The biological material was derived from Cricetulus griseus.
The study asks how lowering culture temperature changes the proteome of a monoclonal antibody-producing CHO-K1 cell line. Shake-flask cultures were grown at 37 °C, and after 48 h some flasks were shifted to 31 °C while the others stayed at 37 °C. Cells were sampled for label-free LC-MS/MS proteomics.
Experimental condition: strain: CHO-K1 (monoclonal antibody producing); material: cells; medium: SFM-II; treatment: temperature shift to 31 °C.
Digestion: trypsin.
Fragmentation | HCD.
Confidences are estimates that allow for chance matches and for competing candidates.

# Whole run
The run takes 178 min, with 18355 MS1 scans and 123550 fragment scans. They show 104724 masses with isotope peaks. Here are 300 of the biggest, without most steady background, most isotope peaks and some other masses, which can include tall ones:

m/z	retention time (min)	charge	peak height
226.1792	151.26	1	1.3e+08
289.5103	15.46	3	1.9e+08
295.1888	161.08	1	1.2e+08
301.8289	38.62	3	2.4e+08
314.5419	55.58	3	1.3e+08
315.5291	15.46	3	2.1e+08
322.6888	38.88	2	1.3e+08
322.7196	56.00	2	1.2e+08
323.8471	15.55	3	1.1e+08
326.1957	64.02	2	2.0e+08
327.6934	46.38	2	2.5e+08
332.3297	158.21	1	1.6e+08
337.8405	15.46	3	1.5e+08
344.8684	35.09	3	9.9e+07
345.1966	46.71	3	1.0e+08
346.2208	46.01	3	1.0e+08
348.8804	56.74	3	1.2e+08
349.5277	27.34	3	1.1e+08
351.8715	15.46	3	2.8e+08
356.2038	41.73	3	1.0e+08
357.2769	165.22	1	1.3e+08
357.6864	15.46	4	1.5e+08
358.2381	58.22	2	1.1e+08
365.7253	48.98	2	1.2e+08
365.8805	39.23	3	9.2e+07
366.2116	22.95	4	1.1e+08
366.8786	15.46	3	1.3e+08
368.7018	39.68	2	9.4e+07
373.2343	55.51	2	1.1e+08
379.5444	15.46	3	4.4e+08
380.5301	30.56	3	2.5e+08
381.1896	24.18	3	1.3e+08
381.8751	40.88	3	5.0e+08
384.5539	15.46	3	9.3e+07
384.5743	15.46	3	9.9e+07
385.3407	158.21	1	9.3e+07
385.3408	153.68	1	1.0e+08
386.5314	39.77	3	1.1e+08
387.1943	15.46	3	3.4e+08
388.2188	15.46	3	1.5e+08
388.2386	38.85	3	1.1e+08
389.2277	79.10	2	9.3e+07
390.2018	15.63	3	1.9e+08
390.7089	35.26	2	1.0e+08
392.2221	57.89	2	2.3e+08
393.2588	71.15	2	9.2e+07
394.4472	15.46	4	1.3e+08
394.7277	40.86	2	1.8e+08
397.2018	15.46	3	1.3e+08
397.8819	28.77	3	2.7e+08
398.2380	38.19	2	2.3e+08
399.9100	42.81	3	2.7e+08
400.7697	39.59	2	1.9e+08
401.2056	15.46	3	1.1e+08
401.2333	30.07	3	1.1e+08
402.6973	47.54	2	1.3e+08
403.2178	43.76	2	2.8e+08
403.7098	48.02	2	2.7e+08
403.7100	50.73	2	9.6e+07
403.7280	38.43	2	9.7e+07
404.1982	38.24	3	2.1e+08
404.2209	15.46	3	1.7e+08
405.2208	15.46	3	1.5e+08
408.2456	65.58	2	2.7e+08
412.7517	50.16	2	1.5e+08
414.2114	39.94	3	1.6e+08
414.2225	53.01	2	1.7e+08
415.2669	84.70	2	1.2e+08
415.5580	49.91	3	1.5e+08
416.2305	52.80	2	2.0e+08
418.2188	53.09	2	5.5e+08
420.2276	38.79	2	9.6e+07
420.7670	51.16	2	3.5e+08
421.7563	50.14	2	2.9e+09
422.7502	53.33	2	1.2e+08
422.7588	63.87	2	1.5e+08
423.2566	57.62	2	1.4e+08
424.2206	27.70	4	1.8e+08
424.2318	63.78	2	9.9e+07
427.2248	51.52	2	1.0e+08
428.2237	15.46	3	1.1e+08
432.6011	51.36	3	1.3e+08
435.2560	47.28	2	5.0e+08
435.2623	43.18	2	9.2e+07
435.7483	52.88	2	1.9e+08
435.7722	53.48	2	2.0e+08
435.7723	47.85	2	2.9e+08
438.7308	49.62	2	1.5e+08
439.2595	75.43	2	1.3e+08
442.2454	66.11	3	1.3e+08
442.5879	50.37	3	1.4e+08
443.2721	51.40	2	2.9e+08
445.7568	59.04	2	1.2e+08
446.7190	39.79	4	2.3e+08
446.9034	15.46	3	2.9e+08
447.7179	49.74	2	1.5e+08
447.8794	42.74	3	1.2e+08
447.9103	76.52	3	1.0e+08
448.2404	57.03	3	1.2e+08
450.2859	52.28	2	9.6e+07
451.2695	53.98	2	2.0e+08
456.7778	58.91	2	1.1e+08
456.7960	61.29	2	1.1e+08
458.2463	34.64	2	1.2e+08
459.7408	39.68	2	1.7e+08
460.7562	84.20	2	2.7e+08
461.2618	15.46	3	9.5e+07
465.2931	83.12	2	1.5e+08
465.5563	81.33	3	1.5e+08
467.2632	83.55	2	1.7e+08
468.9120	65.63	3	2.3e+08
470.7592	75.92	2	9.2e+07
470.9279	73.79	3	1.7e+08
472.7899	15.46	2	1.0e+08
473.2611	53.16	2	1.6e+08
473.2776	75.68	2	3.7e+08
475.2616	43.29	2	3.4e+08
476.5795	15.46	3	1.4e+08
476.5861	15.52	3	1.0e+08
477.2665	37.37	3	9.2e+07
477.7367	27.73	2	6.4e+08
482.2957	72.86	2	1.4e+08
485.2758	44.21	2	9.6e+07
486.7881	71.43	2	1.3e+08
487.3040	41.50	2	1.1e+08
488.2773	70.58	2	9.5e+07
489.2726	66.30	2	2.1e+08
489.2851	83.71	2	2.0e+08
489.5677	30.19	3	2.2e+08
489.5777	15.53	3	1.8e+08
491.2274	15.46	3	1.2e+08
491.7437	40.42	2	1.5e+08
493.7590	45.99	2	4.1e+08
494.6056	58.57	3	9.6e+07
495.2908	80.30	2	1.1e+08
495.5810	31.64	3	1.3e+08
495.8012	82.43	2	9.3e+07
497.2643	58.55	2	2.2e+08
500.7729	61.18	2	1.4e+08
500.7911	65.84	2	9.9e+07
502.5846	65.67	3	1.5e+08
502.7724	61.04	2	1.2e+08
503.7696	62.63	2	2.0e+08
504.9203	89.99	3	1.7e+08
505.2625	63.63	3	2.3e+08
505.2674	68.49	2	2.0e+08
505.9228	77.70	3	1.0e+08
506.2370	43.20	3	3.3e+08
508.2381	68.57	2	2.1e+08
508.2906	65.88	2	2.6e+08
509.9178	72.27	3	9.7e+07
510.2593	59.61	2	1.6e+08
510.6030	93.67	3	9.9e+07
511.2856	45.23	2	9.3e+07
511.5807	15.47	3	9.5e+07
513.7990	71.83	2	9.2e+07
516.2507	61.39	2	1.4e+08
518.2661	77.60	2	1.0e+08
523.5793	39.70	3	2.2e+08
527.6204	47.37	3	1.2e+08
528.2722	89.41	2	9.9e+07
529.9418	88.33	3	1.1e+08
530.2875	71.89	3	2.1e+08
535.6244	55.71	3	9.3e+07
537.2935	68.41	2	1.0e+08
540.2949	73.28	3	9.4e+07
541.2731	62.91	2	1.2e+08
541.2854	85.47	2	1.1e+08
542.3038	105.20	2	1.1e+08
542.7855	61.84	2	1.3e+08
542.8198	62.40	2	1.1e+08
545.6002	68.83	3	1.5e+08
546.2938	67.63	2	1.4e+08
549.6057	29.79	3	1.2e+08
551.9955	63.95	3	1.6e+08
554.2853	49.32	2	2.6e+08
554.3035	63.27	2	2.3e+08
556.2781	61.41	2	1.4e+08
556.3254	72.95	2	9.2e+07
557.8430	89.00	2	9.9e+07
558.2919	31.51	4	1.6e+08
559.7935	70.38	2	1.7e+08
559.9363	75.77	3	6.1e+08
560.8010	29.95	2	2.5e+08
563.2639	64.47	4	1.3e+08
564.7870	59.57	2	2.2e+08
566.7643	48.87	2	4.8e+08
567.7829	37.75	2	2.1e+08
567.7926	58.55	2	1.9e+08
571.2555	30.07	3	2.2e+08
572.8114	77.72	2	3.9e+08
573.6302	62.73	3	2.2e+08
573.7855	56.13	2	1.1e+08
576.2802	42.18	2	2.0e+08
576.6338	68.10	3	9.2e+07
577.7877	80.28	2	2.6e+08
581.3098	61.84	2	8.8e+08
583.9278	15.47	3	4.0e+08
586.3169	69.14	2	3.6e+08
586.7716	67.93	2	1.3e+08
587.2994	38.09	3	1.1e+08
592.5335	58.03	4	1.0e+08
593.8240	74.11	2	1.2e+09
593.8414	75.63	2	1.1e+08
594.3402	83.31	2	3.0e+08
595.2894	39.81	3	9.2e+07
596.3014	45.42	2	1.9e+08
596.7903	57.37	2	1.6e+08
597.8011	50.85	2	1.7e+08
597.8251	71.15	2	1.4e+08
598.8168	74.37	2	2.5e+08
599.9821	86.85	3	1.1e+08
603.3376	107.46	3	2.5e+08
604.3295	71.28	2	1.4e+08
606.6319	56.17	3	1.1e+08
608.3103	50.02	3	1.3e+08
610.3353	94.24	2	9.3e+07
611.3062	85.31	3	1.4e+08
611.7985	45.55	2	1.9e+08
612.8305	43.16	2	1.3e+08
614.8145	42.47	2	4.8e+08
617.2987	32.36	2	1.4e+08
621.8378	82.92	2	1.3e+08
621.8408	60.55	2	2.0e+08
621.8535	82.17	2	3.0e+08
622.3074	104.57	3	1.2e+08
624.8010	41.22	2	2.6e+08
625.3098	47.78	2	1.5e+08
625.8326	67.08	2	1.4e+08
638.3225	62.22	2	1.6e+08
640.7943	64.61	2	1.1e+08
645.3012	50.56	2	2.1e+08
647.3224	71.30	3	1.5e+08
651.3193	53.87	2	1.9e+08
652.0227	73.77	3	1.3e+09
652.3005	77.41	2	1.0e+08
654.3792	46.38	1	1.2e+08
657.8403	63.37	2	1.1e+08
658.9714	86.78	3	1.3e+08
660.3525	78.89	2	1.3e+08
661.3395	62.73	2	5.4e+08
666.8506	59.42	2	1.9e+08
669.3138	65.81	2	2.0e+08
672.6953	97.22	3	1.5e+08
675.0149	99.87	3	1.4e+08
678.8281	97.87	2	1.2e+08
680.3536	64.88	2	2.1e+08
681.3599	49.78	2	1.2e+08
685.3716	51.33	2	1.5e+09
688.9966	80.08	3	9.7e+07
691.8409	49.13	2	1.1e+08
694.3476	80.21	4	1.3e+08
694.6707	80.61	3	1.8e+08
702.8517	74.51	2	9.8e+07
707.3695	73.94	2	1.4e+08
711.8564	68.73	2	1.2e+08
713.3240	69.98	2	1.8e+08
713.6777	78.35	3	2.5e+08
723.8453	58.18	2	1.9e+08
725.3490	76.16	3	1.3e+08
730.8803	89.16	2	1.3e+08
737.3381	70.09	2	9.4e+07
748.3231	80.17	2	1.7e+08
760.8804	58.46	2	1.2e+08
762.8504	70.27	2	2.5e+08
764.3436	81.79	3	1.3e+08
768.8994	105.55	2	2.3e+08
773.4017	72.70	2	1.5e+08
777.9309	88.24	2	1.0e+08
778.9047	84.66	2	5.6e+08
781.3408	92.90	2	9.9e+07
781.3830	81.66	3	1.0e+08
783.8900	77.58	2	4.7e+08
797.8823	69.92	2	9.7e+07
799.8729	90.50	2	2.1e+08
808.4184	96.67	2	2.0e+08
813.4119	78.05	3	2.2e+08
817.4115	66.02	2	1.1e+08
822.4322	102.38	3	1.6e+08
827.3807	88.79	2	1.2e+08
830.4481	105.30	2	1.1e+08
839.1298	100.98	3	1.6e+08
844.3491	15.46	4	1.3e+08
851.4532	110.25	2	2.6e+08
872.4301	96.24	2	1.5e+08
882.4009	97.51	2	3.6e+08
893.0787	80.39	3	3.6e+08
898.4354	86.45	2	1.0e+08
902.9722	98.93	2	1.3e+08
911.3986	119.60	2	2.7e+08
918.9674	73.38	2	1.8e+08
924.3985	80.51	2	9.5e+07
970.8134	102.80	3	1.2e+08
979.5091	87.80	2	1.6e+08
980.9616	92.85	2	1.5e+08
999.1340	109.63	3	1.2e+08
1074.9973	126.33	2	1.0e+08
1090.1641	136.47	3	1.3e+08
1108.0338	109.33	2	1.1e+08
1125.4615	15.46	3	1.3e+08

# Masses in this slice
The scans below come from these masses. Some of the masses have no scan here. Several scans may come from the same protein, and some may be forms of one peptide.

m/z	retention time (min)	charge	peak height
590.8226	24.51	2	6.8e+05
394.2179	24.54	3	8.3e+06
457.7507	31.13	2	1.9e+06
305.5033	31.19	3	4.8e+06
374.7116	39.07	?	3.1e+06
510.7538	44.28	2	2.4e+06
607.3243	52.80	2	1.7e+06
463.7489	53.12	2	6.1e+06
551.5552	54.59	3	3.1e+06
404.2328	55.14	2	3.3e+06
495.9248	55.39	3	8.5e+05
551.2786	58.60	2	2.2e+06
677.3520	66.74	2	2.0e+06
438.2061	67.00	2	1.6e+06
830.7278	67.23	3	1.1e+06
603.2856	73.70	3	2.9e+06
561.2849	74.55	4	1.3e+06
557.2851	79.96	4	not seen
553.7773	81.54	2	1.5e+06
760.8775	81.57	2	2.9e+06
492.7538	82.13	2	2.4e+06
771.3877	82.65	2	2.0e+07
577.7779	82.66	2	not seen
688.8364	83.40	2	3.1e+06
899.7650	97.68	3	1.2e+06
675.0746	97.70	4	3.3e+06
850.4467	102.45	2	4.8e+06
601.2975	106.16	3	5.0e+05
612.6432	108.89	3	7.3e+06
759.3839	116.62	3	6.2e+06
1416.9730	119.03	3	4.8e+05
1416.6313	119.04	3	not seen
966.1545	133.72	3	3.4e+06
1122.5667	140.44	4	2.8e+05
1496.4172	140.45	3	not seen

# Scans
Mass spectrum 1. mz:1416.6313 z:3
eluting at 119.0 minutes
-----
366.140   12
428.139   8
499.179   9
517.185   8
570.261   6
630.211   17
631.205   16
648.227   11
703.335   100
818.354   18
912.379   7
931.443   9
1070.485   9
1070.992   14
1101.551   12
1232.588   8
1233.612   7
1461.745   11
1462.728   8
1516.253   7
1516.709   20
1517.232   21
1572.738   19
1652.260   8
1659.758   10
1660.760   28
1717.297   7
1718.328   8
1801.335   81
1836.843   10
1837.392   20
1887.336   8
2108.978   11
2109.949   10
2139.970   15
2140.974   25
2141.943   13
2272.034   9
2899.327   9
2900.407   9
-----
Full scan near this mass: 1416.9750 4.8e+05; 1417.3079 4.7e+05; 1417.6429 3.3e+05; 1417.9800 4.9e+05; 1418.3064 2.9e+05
Likeliest peptide: MDDNTAPAIC(+57.02)QPSAGVHIVMPGYYSPENMGLLDPATSDGR [60%]
Ion assignments:
b6-H2O+	630.211
b6-NH3+	631.205
b6+	648.227
y7+	703.335
y8+	818.354
b9-NH3+	912.379
y9+	931.443
y20++	1070.485
y20++ iso1	1070.992
y11+	1101.551
y12+	1232.588
y15+	1572.738
y16+	1659.758
b20+	2108.978
y20+	2139.970
y20+ iso1	2140.974

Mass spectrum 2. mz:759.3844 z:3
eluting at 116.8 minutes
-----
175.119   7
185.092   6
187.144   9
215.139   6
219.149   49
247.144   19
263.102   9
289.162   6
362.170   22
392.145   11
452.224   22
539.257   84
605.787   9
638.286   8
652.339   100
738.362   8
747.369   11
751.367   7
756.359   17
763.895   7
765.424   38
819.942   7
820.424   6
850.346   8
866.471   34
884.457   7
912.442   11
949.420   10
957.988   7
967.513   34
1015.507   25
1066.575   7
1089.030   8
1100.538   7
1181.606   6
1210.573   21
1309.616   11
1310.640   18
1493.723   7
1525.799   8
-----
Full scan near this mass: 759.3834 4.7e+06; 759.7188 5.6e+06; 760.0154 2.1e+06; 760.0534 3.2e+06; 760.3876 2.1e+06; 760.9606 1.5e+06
Likeliest peptide: VFDFELSKEDVTTLLSYNR [99%]
Ion assignments:
y1+	175.119
int TL-CO	187.144
int TL	215.139
a2+	219.149
b2+	247.144
int FD	263.102
y2+	289.162
b3+	362.170
int DFE	392.145
y3+	452.224
y4+	539.257
b10++	605.787
b5+	638.286
y5+	652.339
b13-H2O++	747.369
b6+	751.367
b13++	756.359
y6+	765.424
y14++	819.942
y7+	866.471
y15++	884.457
y16++	957.988
y8+	967.513
y17++	1015.507
y9+	1066.575
y18++	1089.030
y10+	1181.606
b10+	1210.573
b11+	1309.616
y11+	1310.640
b13-H2O+	1493.723
y13+	1525.799

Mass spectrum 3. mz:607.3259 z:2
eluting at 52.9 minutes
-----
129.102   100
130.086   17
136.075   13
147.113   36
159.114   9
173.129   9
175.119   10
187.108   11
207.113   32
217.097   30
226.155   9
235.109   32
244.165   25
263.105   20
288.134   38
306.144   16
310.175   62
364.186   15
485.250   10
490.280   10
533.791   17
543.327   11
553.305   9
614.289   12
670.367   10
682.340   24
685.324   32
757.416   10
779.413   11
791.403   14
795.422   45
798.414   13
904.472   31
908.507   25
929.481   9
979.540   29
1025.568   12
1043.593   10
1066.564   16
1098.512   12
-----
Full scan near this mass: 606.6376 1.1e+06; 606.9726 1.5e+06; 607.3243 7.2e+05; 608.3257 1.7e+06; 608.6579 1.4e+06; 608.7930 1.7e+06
Likeliest peptide: FSALLEKDYK [99%]
Ion assignments:
y1-H2O+	129.102
y1-NH3+	130.086
immonium Y	136.075
y1+	147.113
a2+	207.113
b2-H2O+	217.097
b2+	235.109
b3-H2O+	288.134
b3+	306.144
y2+	310.175
y8++	490.280
y9++	533.791
y5+	682.340
y6+	795.422
b8+	904.472
y7+	908.507
y8+	979.540
y9+	1066.564
Probable co-eluting peptide: LKLEQIDGQIAEHNSK, charge 3, m/z 608.32; its peaks: y5+ 614.289, y6+ 685.324, y7+ 798.414, y10+ 1098.512

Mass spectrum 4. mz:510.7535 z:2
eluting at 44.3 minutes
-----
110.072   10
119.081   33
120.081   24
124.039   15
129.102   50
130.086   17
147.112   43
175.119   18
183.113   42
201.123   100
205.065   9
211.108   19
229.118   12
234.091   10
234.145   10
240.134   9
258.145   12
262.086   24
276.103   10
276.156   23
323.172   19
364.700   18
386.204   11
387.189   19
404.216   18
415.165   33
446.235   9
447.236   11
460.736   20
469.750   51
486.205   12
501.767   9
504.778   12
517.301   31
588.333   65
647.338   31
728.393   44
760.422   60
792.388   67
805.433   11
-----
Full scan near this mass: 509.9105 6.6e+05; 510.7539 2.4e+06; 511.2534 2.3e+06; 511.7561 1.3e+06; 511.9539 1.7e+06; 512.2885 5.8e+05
Likeliest peptide: EVGM(+15.99)ALQEK [99%]
Ion assignments:
y1-H2O+	129.102
y1-NH3+	130.086
y1+	147.112
a2+	201.123
int GM(+15.99)	205.065
b2-H2O+	211.108
b2+	229.118
a3+	258.145
int GM(+15.99)A	276.103
y2+	276.156
y3-H2O+	386.204
y3-NH3+	387.189
y3+	404.216
b4-H2O+	415.165
y8++	446.235
b5-H2O+	486.205
y4+	517.301
y5+	588.333
y7-CH4SO+	728.393
y7+	792.388

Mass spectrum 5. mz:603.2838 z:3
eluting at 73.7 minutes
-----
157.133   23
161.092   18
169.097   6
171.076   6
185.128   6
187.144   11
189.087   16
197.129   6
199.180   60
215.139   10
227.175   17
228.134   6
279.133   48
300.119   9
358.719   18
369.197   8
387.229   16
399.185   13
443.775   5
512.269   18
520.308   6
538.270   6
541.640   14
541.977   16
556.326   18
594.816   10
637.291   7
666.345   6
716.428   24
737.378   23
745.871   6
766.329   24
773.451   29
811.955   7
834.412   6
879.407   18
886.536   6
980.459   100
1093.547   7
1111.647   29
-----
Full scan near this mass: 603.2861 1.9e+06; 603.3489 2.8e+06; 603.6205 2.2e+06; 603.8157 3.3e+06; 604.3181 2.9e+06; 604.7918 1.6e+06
Likeliest peptide: TSELNLDQFHDKTPY [60%]
Ion assignments:
a2+	161.092
b2-H2O+	171.076
b2+	189.087
y2+	279.133
b3-H2O+	300.119
y12++	745.871

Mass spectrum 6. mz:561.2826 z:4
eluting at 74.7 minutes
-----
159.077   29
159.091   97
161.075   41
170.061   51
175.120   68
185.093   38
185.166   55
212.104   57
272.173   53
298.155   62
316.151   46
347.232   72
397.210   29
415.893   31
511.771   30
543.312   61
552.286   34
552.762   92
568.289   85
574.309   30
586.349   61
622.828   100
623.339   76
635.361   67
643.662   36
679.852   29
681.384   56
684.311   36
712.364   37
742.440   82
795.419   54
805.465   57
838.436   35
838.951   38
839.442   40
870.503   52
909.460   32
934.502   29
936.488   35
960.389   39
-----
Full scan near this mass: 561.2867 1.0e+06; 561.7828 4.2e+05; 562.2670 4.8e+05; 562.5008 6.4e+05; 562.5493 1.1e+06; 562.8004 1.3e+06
Likeliest peptide: WKPPM(+15.99)IDNPNYQGVWKPR [90%]
Ion assignments:
immonium W	159.091
y1+	175.120
y2+	272.173
b2-NH3+	298.155
y9++	574.309
y4+	586.349
y10++	622.828
y11++	679.852
y6+	742.440
y7+	870.503

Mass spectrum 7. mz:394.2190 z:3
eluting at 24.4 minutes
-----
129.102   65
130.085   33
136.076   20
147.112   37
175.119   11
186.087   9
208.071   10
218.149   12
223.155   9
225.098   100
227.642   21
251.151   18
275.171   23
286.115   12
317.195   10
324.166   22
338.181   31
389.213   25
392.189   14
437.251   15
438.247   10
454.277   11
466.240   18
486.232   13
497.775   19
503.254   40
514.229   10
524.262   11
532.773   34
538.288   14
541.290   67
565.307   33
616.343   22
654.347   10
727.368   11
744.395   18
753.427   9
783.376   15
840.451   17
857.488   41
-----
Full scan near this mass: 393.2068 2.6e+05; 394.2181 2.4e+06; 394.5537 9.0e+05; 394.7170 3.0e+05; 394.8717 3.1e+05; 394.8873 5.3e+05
Likeliest peptide: VSHLQLNNGAK [99%]
Ion assignments:
y1-H2O+	129.102
y1-NH3+	130.085
y1+	147.112
y2+	218.149
int HL-CO	223.155
int SH	225.098
int HL	251.151
y3+	275.171
int NNG	286.115
b3+	324.166
int SHL	338.181
y4+	389.213
b4+	437.251
int SHLQ	466.240
y5-NH3+	486.232
y9++	497.775
y5+	503.254
y10-NH3++	532.773
y10++	541.290
b5+	565.307
y6+	616.343
y7-NH3+	727.368
y7+	744.395
y8-NH3+	840.451
y8+	857.488

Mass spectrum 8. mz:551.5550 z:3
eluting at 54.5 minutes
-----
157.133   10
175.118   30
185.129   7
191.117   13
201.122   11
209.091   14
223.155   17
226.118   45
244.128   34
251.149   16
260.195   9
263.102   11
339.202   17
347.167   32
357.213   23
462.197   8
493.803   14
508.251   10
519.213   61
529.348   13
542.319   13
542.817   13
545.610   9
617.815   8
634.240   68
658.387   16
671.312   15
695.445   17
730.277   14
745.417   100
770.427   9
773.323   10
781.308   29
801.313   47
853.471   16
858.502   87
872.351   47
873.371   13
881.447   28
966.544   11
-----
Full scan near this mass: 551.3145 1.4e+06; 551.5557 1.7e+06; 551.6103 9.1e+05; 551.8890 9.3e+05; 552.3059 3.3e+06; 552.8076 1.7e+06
Likeliest peptide: SGEHDFGAAFDGDGDR [99%]
Ion assignments:
y1+	175.118
y3+	347.167
y4+	462.197
y5+	519.213
y6+	634.240
b7+	730.277
a8+	773.323
y7+	781.308
b8+	801.313
b9+	872.351

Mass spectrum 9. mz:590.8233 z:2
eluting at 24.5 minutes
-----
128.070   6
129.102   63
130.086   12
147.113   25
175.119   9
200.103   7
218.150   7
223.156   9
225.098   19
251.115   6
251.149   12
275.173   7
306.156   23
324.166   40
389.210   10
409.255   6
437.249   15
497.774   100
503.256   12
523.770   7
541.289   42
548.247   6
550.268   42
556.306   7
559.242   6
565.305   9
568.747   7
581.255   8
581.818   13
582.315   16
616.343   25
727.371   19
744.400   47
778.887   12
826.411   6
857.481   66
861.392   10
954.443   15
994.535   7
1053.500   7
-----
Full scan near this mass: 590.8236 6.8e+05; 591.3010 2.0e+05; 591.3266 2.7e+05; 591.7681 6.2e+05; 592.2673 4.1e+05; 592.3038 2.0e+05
The same neutral mass as scan 7, in a different charge state and at about the same time. The peaks in common include scan 7's y3+, y4+, y5+, y6+, y7+, y8+, y9++ and y10++.
Likeliest peptide: VSHLQLNNGAK [99%]
Ion assignments:
y1-H2O+	129.102
y1-NH3+	130.086
y1+	147.113
y2+	218.150
int HL-CO	223.156
int SH	225.098
int HL	251.149
y3+	275.173
b3-H2O+	306.156
b3+	324.166
y4+	389.210
a4+	409.255
b4+	437.249
y9++	497.774
y5+	503.256
y10++	541.289
b5+	565.305
precursor-H2O++	581.818
precursor-NH3++	582.315
y6+	616.343
y7-NH3+	727.371
y7+	744.400
y8+	857.481
y9+	994.535

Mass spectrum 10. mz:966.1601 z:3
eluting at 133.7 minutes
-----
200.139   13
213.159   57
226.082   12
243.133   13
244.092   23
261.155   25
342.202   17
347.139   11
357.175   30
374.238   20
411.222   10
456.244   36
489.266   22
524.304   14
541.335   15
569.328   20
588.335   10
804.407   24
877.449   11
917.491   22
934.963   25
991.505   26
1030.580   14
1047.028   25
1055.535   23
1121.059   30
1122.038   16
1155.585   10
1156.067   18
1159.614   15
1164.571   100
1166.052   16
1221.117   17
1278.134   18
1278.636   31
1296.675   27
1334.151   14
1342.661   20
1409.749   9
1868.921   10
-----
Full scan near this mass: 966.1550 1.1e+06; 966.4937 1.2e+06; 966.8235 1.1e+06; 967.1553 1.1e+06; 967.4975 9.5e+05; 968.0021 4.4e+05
Likeliest peptide: VLENISMQIDENTLHEILSEVDLNK [99%]
Ion assignments:
b2+	213.159
int EN-H2O	226.082
int LE	243.133
int EN	244.092
y2+	261.155
b3+	342.202
int SMQ	347.139
int LEN	357.175
y3+	374.238
b4+	456.244
y4+	489.266
a5+	541.335
b5+	569.328
y5+	588.335
y7+	804.407
y15++	877.449
y8+	917.491
y16++	934.963
y17++	991.505
y9+	1030.580
b18++	1047.028
y18++	1055.535
y19++	1121.059
y20-NH3++	1156.067
y10+	1159.614
y20++	1164.571
y21++	1221.117
y22++	1278.134
y22++ iso1	1278.636
y11+	1296.675
y23-NH3++	1334.151
y23++	1342.661
y12+	1409.749
y16+	1868.921

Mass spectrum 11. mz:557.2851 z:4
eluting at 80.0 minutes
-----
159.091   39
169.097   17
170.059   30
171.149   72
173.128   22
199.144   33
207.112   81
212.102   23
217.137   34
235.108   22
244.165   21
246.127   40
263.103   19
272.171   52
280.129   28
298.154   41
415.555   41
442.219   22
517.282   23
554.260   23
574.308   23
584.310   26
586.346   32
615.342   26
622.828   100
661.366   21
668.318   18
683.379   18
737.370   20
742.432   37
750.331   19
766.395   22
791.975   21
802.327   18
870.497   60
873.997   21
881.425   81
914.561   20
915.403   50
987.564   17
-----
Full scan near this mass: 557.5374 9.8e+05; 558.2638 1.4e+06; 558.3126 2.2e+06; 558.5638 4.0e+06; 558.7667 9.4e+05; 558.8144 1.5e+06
Relative to scan 6, this peptide measures about 15.99 Da lighter. The peaks in common include that scan's y2+, y4+, y6+, y7+, y9++ and y10++.
Likeliest peptide: WKPPMIDNPNYQGVWKPR [90%]
Ion assignments:
immonium W	159.091
y2+	272.171
b2-NH3+	298.154
y10+++	415.555
y8++	517.282
int PPMID	554.260
y9++	574.308
y4+	586.346
y10++	622.828
y12++	737.370
y6+	742.432
y7+	870.497

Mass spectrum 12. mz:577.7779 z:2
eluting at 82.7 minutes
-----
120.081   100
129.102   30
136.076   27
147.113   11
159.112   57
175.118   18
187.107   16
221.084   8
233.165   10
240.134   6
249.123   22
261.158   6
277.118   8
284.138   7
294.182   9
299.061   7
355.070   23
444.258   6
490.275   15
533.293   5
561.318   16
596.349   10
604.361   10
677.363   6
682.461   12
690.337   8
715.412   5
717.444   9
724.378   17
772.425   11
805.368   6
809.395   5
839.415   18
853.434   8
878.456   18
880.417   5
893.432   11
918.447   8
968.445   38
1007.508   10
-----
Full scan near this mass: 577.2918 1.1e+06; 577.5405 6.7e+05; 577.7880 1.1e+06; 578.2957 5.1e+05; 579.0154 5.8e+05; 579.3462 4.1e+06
Likeliest peptide: SVEDYAAMLR [99%]
Ion assignments:
immonium Y	136.076
a2+	159.112
y1+	175.118
b2+	187.107
y4+	490.275
y5+	561.318
y6+	724.378
y7+	839.415
y8+	968.445

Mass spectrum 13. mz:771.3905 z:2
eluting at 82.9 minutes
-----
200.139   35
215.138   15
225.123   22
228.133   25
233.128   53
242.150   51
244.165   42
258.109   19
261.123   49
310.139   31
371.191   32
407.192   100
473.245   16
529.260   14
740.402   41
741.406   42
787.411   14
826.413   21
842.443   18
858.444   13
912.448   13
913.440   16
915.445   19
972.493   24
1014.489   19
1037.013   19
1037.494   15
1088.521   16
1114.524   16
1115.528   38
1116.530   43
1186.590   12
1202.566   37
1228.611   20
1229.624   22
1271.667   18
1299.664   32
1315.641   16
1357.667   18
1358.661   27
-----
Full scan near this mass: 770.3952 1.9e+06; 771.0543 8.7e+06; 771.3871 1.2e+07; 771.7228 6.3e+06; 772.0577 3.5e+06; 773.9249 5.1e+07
Likeliest peptide: NLLNDMTPAVNPSR [60%]
Ion assignments:
a2+	200.139
b2+	228.133
y4+	473.245
y7+	740.402
y9+	972.493

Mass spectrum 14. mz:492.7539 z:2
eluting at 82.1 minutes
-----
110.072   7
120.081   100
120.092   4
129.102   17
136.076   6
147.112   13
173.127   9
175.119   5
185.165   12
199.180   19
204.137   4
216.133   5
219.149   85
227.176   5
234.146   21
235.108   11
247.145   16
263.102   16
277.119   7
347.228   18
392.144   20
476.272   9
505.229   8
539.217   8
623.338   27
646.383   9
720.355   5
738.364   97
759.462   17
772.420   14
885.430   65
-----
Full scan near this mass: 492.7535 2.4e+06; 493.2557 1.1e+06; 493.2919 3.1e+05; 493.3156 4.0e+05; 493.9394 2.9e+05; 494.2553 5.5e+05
Likeliest peptide: VFDFELSK [99%]
Ion assignments:
immonium F	120.081
y1-H2O+	129.102
y1+	147.112
y2-H2O+	216.133
a2+	219.149
y2+	234.146
int FD-CO	235.108
b2+	247.145
int FD	263.102
int FE	277.119
y3+	347.228
int DFE	392.144
y4+	476.272
int DFEL	505.229
y5+	623.338
y6-H2O+	720.355
y6+	738.364
y7+	885.430

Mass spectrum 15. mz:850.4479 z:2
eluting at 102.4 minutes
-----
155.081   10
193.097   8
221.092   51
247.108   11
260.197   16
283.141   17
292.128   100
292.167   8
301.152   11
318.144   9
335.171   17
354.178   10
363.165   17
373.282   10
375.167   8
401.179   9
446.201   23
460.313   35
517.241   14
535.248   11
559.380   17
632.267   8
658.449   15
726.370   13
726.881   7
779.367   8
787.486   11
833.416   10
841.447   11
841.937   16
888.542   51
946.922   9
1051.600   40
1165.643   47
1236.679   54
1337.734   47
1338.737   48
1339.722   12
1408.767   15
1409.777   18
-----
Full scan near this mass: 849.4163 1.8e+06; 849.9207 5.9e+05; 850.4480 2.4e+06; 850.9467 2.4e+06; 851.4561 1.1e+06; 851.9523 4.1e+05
Likeliest peptide: YGAATANYTEVVSLLK [99%]
Ion assignments:
a2+	193.097
b2+	221.092
y2+	260.197
b3+	292.128
int GAAT	301.152
a4+	335.171
b4+	363.165
y3+	373.282
b5-H2O+	446.201
y4+	460.313
b6-H2O+	517.241
b6+	535.248
y5+	559.380
b7-NH3+	632.267
y6+	658.449
y7+	787.486
precursor-H2O++	841.447
precursor-NH3++	841.937
y8+	888.542
y9+	1051.600
y10+	1165.643
y11+	1236.679
y12+	1337.734
y12+ iso1	1338.737
y13+	1408.767
y13+ iso1	1409.777

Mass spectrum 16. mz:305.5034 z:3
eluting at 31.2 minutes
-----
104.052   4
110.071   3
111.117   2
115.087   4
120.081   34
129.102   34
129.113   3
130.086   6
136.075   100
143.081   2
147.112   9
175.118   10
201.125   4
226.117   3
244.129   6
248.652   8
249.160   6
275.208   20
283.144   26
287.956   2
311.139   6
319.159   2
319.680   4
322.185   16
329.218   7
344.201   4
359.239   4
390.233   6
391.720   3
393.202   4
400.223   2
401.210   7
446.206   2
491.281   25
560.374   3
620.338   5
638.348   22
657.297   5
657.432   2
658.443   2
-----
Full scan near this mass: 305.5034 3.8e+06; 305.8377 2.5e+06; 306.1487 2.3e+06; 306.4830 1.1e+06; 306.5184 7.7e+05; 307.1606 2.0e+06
Likeliest peptide: IYFTDKK [99%]
Ion assignments:
immonium F	120.081
y1-H2O+	129.102
y1-NH3+	130.086
immonium Y	136.075
y1+	147.112
int DK	244.129
a2+	249.160
y2+	275.208
int YF-CO	283.144
int YF	311.139
y5++	319.680
y3+	390.233
y6++	401.210
y4+	491.281
y5-H2O+	620.338
y5+	638.348

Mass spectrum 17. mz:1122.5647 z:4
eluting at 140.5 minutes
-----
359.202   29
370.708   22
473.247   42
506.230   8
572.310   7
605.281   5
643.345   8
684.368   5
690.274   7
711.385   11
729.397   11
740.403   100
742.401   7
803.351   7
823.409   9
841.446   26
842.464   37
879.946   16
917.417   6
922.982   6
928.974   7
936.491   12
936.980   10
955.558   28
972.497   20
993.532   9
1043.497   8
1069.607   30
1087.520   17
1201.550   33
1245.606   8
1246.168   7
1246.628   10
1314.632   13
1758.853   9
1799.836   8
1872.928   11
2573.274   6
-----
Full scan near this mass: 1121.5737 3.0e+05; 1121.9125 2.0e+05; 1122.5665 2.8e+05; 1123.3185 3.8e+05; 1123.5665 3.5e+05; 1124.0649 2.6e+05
Likeliest peptide: THLYTLILNPDNSFEILVDQYVVNSGNLLNDMTPAVNPSR [90%]
Ion assignments:
y3+	359.202
y7++	370.708
y4+	473.247
y5+	572.310
y6+	643.345
int PDNSFE	690.274
b6-H2O+	711.385
b6+	729.397
y7+	740.403
y8+	841.446
b7+	842.464
b15++	879.946
b16++	936.491
b8+	955.558
y9+	972.497
b9+	1069.607
y10+	1087.520
y11+	1201.550
y12+	1314.632
b15+	1758.853
y17+	1799.836

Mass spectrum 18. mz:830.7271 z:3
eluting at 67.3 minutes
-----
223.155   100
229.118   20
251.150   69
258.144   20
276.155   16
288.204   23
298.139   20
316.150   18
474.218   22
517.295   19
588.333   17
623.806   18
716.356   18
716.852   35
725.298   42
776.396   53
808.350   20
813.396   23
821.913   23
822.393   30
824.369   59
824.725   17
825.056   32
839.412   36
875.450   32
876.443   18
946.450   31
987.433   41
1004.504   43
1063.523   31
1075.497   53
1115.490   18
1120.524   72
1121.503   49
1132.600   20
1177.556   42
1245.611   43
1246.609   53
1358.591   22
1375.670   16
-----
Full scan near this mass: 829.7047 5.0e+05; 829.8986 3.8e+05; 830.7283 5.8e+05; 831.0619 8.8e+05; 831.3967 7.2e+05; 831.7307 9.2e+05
Compared with scan 4, this peptide measures about 1469.67 Da heavier. Shared peaks include that scan's y2+, y4+ and y5+.
Likeliest peptide: HIDC(+57.02)AQVYQNEKEVGMALQEK [99%]
Ion assignments:
a2+	223.155
int ID	229.118
b2+	251.150
y2-H2O+	258.144
y2+	276.155
y4+	517.295
y5+	588.333
b6+	725.298
y7+	776.396
b13++	808.350
b7+	824.369
precursor-H2O+++	824.725
precursor-NH3+++	825.056
y8+	875.450
b8+	987.433
y9+	1004.504
b9+	1115.490
y19++	1120.524
y10+	1132.600
b11+	1358.591
y12+	1375.670

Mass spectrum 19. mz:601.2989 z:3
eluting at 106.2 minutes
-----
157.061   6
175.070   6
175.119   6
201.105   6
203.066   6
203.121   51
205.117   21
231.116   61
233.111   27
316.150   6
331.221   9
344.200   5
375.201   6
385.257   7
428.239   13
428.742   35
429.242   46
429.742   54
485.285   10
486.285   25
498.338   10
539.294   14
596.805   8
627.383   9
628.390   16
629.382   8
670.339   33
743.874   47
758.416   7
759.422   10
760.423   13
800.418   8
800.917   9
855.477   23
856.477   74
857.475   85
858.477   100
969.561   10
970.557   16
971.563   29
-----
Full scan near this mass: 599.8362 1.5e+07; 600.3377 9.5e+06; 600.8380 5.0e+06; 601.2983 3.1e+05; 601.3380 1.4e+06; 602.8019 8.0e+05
Likeliest peptide: SDIFFDNFIISGDRR [99%]
Ion assignments:
a2+	175.070
y1+	175.119
b2+	203.066
b3+	316.150
y2+	331.221
y3-H2O+	428.239
y9++	539.294
y10++	596.805
y11++	670.339
y12++	743.874
y13++	800.418
y13++ iso1	800.917

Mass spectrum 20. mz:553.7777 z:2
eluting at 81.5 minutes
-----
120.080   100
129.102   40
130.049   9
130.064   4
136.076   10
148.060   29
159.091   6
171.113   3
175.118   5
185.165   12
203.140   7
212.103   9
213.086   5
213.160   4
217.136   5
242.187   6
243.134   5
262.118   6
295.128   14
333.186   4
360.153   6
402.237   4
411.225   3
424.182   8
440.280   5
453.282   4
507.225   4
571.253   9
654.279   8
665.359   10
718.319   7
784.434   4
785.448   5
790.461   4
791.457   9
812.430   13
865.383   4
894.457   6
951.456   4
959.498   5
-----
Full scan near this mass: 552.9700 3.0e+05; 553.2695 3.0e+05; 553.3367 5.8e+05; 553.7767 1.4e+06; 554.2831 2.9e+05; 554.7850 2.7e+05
Likeliest peptide: KIPNPDFFE [98%]
Ion assignments:
immonium F	120.080
y1-H2O+	130.049
y1+	148.060
int PN	212.103
int PD	213.086
b2+	242.187
y2+	295.128
b6++	333.186
int PDF	360.153
y3-H2O+	424.182
b4+	453.282
int PDFF	507.225
int PNPDF	571.253
y5+	654.279
b6+	665.359
int PNPDFF	718.319
a7+	784.434
b7+	812.430
y7+	865.383
b8+	959.498

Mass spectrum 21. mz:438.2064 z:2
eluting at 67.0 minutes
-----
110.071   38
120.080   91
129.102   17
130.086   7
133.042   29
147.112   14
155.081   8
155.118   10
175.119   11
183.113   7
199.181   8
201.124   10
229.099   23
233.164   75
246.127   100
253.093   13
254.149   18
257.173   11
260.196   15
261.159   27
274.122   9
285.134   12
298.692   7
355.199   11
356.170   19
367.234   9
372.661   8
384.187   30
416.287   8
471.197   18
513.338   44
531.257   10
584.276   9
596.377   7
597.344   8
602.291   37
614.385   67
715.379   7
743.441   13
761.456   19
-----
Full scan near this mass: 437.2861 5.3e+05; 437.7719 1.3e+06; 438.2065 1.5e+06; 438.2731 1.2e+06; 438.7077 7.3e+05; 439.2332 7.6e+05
Likeliest peptide: C(+57.02)LAFHDI [85%]
Ion assignments:
immonium H	110.071
immonium F	120.080
a1+	133.042
a2+	246.127
int HD	253.093
b2+	274.122
int FH	285.134
int AFH	356.170
b6++	372.661
y3+	384.187
int AFHD	471.197
y4+	531.257
y5+	602.291
y6+	715.379

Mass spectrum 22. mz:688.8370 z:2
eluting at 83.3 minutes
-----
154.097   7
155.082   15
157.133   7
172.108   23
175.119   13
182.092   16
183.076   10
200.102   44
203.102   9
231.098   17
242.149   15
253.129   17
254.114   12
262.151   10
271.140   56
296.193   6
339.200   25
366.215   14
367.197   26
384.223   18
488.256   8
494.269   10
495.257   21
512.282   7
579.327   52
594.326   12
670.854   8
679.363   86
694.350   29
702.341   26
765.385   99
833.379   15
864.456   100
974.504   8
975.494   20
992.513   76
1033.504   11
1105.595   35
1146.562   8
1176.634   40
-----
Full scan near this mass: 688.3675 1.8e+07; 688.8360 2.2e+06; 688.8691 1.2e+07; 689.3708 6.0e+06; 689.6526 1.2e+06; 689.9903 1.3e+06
Likeliest peptide: TEISLMPSDIDR [90%]
Ion assignments:
y1+	175.119
a2+	203.102
b2+	231.098
y6+	702.341
y7+	833.379
y9+	1033.504
Probable co-eluting peptide: QAALQVADGFISR, charge 2, m/z 688.37; its peaks: b2+ 200.102, y2+ 262.151, b3+ 271.140, b4+ 384.223, b5+ 512.282, y5+ 579.327, y6+ 694.350, y7+ 765.385, y8+ 864.456, y9+ 992.513, y10+ 1105.595, y11+ 1176.634

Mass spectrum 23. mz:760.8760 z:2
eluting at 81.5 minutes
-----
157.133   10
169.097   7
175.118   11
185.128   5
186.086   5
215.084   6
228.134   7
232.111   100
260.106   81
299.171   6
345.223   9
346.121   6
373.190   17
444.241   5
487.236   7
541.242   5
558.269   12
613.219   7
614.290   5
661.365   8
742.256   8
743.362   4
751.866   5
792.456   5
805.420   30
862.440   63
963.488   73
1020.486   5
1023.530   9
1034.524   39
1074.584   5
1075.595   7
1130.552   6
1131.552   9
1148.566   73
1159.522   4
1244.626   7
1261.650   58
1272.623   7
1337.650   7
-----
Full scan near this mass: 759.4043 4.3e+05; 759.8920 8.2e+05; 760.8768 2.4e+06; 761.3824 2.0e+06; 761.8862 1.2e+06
Likeliest peptide: C(+57.02)VINATGPFTDAVR [99%]
Ion assignments:
y1+	175.118
int NA	186.086
int IN	228.134
a2+	232.111
b2+	260.106
int INA	299.171
y3+	345.223
b3+	373.190
b4+	487.236
b5-NH3+	541.242
b5+	558.269
precursor-H2O++	751.866
y7+	805.420
y8+	862.440
y9+	963.488
y10+	1034.524
y11-H2O+	1130.552
y11+	1148.566
y12-NH3+	1244.626
y12+	1261.650

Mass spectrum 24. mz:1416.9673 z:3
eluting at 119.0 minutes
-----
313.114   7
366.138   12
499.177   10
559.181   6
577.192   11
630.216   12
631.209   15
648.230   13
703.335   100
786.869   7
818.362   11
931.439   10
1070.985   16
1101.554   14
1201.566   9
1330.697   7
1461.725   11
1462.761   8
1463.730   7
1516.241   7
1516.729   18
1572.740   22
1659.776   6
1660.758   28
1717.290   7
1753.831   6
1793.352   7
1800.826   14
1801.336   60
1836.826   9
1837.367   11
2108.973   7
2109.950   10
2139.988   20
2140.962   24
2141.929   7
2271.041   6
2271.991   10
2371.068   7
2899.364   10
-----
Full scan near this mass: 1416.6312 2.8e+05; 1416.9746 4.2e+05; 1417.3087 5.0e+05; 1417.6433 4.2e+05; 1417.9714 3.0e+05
Likeliest peptide: unidentified

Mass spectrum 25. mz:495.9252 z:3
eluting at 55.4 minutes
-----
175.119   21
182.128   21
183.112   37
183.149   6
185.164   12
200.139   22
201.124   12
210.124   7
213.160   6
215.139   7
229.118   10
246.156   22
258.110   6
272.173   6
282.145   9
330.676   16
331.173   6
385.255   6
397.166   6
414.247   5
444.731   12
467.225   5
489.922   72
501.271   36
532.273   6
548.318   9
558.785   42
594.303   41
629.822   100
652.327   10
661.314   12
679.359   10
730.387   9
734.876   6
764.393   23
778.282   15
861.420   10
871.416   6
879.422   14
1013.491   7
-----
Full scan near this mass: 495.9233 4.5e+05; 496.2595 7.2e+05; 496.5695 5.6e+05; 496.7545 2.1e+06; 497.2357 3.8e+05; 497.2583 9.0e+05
Likeliest peptide: QVAADLLDREEAR [99%]
Ion assignments:
y1+	175.119
a2+	200.139
b2-H2O+	210.124
y2+	246.156
int AAD	258.110
b3-NH3+	282.145
y5++	330.676
y7++	444.731
b5-H2O+	467.225
precursor-H2O+++	489.922
y8++	501.271
y9++	558.785
y10++	594.303
y11++	629.822
y12++	679.359
Probable co-eluting peptide: LDSEYPLR, charge 2, m/z 496.75; its peaks: b2+ 229.118, y3+ 385.255, y4+ 548.318, y6+ 764.393, y7+ 879.422

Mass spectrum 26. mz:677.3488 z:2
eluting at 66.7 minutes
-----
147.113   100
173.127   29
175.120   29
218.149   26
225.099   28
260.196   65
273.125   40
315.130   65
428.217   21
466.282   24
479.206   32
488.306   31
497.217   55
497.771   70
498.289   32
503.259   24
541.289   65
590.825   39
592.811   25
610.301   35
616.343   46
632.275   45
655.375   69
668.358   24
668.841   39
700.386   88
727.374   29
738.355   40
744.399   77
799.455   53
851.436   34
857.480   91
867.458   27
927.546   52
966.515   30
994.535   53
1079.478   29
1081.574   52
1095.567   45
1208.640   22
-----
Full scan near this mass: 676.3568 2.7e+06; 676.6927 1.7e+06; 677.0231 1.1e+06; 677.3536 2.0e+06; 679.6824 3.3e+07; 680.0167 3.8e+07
Against scan 7, this peptide measures about 173.05 Da heavier. Shared peaks include scan 7's y1+, y2+, y5+, y6+, y7+, y8+, y9++ and y10++. Shifted by that mass: that scan's b3+ to 497.217 (b4+ here), b4+ to 610.301 (b5+ here), b5+ to 738.355 (b6+ here).
Likeliest peptide: (+42.01)-MVSHLQLNNGAK [99%]
Ion assignments:
y1+	147.113
y2+	218.149
int SH	225.099
b2+	273.125
b4-H2O+	479.206
b4+	497.217
y9++	497.771
y5+	503.259
y10++	541.289
y11++	590.825
b5+	610.301
y6+	616.343
precursor-NH3++	668.841
y7-NH3+	727.374
b6+	738.355
y7+	744.399
b7+	851.436
y8+	857.480
y9+	994.535
y10+	1081.574

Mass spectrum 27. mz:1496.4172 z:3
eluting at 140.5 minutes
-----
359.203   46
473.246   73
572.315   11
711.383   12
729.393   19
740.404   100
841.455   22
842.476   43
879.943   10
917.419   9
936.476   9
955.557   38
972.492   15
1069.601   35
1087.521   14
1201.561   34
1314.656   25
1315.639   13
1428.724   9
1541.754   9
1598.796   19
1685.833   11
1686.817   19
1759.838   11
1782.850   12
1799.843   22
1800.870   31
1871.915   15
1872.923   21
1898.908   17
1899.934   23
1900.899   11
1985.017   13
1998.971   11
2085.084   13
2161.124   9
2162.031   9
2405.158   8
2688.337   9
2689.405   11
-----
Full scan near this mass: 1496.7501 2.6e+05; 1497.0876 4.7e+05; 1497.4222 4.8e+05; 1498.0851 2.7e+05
The same neutral mass as scan 17, at another charge and at about the same time. The peaks in common include that scan's y5+, y7+, y8+, y9+, y10+, y11+, y12+ and y17+.
Likeliest peptide: THLYTLILNPDNSFEILVDQYVVNSGNLLNDMTPAVNPSR [99%]
Ion assignments:
y3+	359.203
y4+	473.246
y5+	572.315
b6-H2O+	711.383
b6+	729.393
y7+	740.404
y8+	841.455
b7+	842.476
b15++	879.943
b16++	936.476
b8+	955.557
y9+	972.492
b9+	1069.601
y10+	1087.521
y11+	1201.561
y12+	1314.656
y14+	1541.754
y15+	1598.796
y16+	1685.833
y17-NH3+	1782.850
y17+	1799.843
b17+	1985.017

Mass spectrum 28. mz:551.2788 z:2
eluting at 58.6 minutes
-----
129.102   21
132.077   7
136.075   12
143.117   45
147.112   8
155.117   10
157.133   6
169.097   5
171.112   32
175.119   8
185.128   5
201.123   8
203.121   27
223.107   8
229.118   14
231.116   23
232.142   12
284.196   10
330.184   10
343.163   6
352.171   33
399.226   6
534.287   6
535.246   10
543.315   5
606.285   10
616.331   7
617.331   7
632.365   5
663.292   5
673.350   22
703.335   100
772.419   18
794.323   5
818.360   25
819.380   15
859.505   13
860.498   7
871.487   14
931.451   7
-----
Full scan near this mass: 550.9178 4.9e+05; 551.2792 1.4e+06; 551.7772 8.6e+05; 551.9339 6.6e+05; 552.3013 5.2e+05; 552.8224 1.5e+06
Likeliest peptide: GLLDPATSDGR [99%]
Ion assignments:
a2+	143.117
int PA	169.097
b2+	171.112
y1+	175.119
int LD-CO	201.123
int LD	229.118
y2+	232.142
b3+	284.196
y7-H2O++	343.163
y7++	352.171
b4+	399.226
y5+	535.246
y6+	606.285
y7+	703.335
y8+	818.360
y9+	931.451

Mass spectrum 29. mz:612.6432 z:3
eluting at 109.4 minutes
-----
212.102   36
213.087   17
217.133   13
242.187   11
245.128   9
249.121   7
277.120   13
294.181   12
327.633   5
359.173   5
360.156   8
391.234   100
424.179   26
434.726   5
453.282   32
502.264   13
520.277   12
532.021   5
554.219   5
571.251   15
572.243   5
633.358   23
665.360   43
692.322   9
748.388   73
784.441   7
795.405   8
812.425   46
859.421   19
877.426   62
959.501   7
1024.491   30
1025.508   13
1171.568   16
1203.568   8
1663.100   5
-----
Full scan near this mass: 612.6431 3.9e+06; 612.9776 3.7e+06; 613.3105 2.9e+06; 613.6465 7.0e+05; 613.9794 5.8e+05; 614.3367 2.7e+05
Relative to scan 20, the neutral mass is about 729.37 Da heavier. Shared peaks include scan 20's b2+, b4+, b6+, b7+ and b8+. Shifted by that mass: scan 20's y1+ to 877.426 (y7+ here), y2+ to 1024.491 (y8+ here).
Likeliest peptide: KIPNPDFFEDLEPFK [99%]
Ion assignments:
int PN	212.102
int PD	213.087
int PF-CO	217.133
b2+	242.187
int PF	245.128
int FE-CO	249.121
int FE	277.120
y2+	294.181
int PDF	360.156
y3+	391.234
int PNPD	424.179
b4+	453.282
y4-H2O+	502.264
y4+	520.277
int PNPDF	571.251
y5+	633.358
b6+	665.360
y11++	692.322
y6+	748.388
b7-NH3+	795.405
b7+	812.425
y7-H2O+	859.421
y7+	877.426
b8+	959.501
y8+	1024.491
y9+	1171.568
b10+	1203.568

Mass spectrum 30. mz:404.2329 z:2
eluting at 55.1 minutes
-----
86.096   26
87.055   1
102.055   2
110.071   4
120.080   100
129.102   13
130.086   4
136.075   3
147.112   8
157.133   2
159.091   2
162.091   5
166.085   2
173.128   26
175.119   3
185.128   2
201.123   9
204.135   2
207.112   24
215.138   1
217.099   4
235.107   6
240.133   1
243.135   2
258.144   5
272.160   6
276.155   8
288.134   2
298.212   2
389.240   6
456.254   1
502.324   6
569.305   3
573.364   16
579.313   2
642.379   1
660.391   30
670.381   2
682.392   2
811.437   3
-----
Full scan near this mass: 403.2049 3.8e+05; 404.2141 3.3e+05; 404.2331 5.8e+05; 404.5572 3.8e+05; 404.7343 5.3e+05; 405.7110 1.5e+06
Compared with scan 3, this peptide measures about 406.19 Da lighter. The peaks in common include that scan's b2+ and y1+. Moved by the same mass: that scan's y5+ to 276.155 (y2+ here), y6+ to 389.240 (y3+ here), y7+ to 502.324 (y4+ here), y8+ to 573.364 (y5+ here), y9+ to 660.391 (y6+ here).
Likeliest peptide: FSALLEK [99%]
Ion assignments:
immonium L/I	86.096
immonium E	102.055
immonium F	120.080
y1-H2O+	129.102
y1-NH3+	130.086
y1+	147.112
int AL-CO	157.133
int AL	185.128
a2+	207.112
int LE-CO	215.138
b2-H2O+	217.099
b2+	235.107
int LE	243.135
y2-H2O+	258.144
int SAL	272.160
y2+	276.155
b3-H2O+	288.134
int ALL	298.212
y3+	389.240
y4+	502.324
y5+	573.364
y6-H2O+	642.379
y6+	660.391

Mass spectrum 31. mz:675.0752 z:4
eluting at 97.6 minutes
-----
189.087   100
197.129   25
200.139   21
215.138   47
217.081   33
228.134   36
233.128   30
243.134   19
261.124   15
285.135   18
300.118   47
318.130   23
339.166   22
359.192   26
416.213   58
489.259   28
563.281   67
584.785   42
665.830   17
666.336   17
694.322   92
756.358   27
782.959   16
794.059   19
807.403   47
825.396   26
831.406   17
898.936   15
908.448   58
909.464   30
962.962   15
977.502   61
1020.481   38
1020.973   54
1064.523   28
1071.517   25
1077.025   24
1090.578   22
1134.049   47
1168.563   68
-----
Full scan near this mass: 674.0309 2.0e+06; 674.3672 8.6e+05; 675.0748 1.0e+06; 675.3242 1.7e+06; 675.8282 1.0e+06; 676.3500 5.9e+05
Likeliest peptide: TSELNLDQFHDKTPYTIMFGPDK [99%]
Ion assignments:
b2+	189.087
int TI-H2O	197.129
int LN-CO	200.139
int TI	215.138
int SE	217.081
int LN	228.134
int PY-CO	233.128
int EL	243.134
int PY	261.124
int FH	285.135
b3-H2O+	300.118
b3+	318.130
y3+	359.192
y4+	416.213
y5+	563.281
y10++	584.785
y6+	694.322
y19+++	756.358
y20+++	794.059
y7+	807.403
y14++	825.396
y15++	898.936
y8+	908.448
y16++	962.962
y17++	1020.481
y17++ iso1	1020.973
y9+	1071.517
y18++	1077.025
y19++	1134.049
y10+	1168.563

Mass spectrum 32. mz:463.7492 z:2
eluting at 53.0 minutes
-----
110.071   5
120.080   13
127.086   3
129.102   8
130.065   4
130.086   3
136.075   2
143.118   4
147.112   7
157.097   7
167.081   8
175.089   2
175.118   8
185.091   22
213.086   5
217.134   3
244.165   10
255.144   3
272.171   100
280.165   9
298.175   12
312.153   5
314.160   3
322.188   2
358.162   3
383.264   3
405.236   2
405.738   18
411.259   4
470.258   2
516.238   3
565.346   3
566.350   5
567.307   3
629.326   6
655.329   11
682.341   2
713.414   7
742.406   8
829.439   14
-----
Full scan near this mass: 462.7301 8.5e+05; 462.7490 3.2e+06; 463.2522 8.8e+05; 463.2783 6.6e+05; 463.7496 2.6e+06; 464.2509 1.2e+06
Likeliest peptide: PSLLEDPR [99%]
Ion assignments:
a2+	157.097
b2-H2O+	167.081
y1+	175.118
b2+	185.091
int DP	213.086
y2-NH3+	255.144
y2+	272.171
b3-H2O+	280.165
b3+	298.175
int LED	358.162
a4+	383.264
b4+	411.259
y4+	516.238
y5+	629.326
b6+	655.329
y6+	742.406
y7+	829.439

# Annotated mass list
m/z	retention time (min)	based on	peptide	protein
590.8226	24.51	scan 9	VSHLQLNNGAK	Akr1b1
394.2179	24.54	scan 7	VSHLQLNNGAK	Akr1b1
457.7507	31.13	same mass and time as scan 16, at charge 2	IYFTDKK	Calnexin (A0A061I3K8)
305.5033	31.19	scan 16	IYFTDKK	Calnexin (A0A061I3K8)
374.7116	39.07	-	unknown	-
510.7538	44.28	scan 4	EVGM(+15.99)ALQEK	Akr1b1
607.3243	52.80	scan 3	FSALLEKDYK	Pygb
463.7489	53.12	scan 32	PSLLEDPR	Akr1b1
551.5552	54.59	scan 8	SGEHDFGAAFDGDGDR	Pgm1
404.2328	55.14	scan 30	FSALLEK	Pygb
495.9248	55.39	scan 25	QVAADLLDREEAR	Protein FRA10AC1 homolog isoform X1 (A0A9J7JKU2)
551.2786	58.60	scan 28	GLLDPATSDGR	Gpd2
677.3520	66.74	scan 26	(+42.01)-MVSHLQLNNGAK	Akr1b1
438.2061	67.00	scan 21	C(+57.02)LAFHDI	Hint1
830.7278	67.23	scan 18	HIDC(+57.02)AQVYQNEKEVGMALQEK	Akr1b1
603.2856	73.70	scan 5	TSELNLDQFHDKTPY (uncertain)	Calnexin (A0A061I3K8), if the peptide is right
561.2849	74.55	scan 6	WKPPM(+15.99)IDNPNYQGVWKPR	Calnexin (A0A061I3K8)
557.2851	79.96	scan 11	WKPPMIDNPNYQGVWKPR	Calnexin (A0A061I3K8)
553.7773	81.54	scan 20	KIPNPDFFE	Calnexin (A0A061I3K8)
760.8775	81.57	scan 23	C(+57.02)VINATGPFTDAVR	Gpd2
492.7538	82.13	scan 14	VFDFELSK	Akr1b1
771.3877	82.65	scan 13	NLLNDMTPAVNPSR (uncertain)	Calnexin (A0A061I3K8), if the peptide is right
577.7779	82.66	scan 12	SVEDYAAMLR	Pgm1
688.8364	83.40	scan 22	TEISLMPSDIDR	Gpd2
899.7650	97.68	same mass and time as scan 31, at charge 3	TSELNLDQFHDKTPYTIMFGPDK	Calnexin (A0A061I3K8)
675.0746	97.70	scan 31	TSELNLDQFHDKTPYTIMFGPDK	Calnexin (A0A061I3K8)
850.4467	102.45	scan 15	YGAATANYTEVVSLLK	Gpd2
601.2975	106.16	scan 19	SDIFFDNFIISGDRR	Calnexin (A0A061I3K8)
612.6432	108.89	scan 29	KIPNPDFFEDLEPFK	Calnexin (A0A061I3K8)
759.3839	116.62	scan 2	VFDFELSKEDVTTLLSYNR	Akr1b1
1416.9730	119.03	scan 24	unknown	-
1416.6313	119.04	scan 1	MDDNTAPAIC(+57.02)QPSAGVHIVMPGYYSPENMGLLDPATSDGR (uncertain)	Gpd2, if the peptide is right
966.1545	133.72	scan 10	VLENISMQIDENTLHEILSEVDLNK	Gpd2
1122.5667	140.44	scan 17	THLYTLILNPDNSFEILVDQYVVNSGNLLNDMTPAVNPSR	Calnexin (A0A061I3K8)
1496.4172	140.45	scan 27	THLYTLILNPDNSFEILVDQYVVNSGNLLNDMTPAVNPSR	Calnexin (A0A061I3K8)

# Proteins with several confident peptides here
- Scans 2, 4, 7, 9, 14, 18, 26 and 32: 7 peptides of aldose reductase (Akr1b1, G3HH30). These scans cover residues 1-12, 42-62, 226-233 and 276-294 of its 316 residues.
- Scans 3 and 30: 2 peptides of Alpha-1,4 glucan phosphorylase (Pygb, A0A3L7HE11). These scans cover residues 546-555 of its 843 residues.
- Scans 6, 11, 16, 17, 19, 20, 27, 29 and 31: 7 peptides of Calnexin (H671_7g18220, A0A061I3K8). These scans cover residues 172-194, 229-275, 384-416 and 432-446 of its 1479 residues. Scans 5 and 13 may belong here too.
- Scans 8 and 12: 2 peptides of Phosphoglucomutase-1 (Pgm1, A0A8C2N9R4). These scans cover residues 191-200 and 278-293 of its 562 residues.
- Scans 10, 15, 22, 23 and 28: 5 peptides of Glycerol-3-phosphate dehydrogenase (Gpd2, G3HT22). These scans cover residues 239-254, 285-298, 329-339, 616-627 and 651-675 of its 727 residues. Scan 1 may belong here too.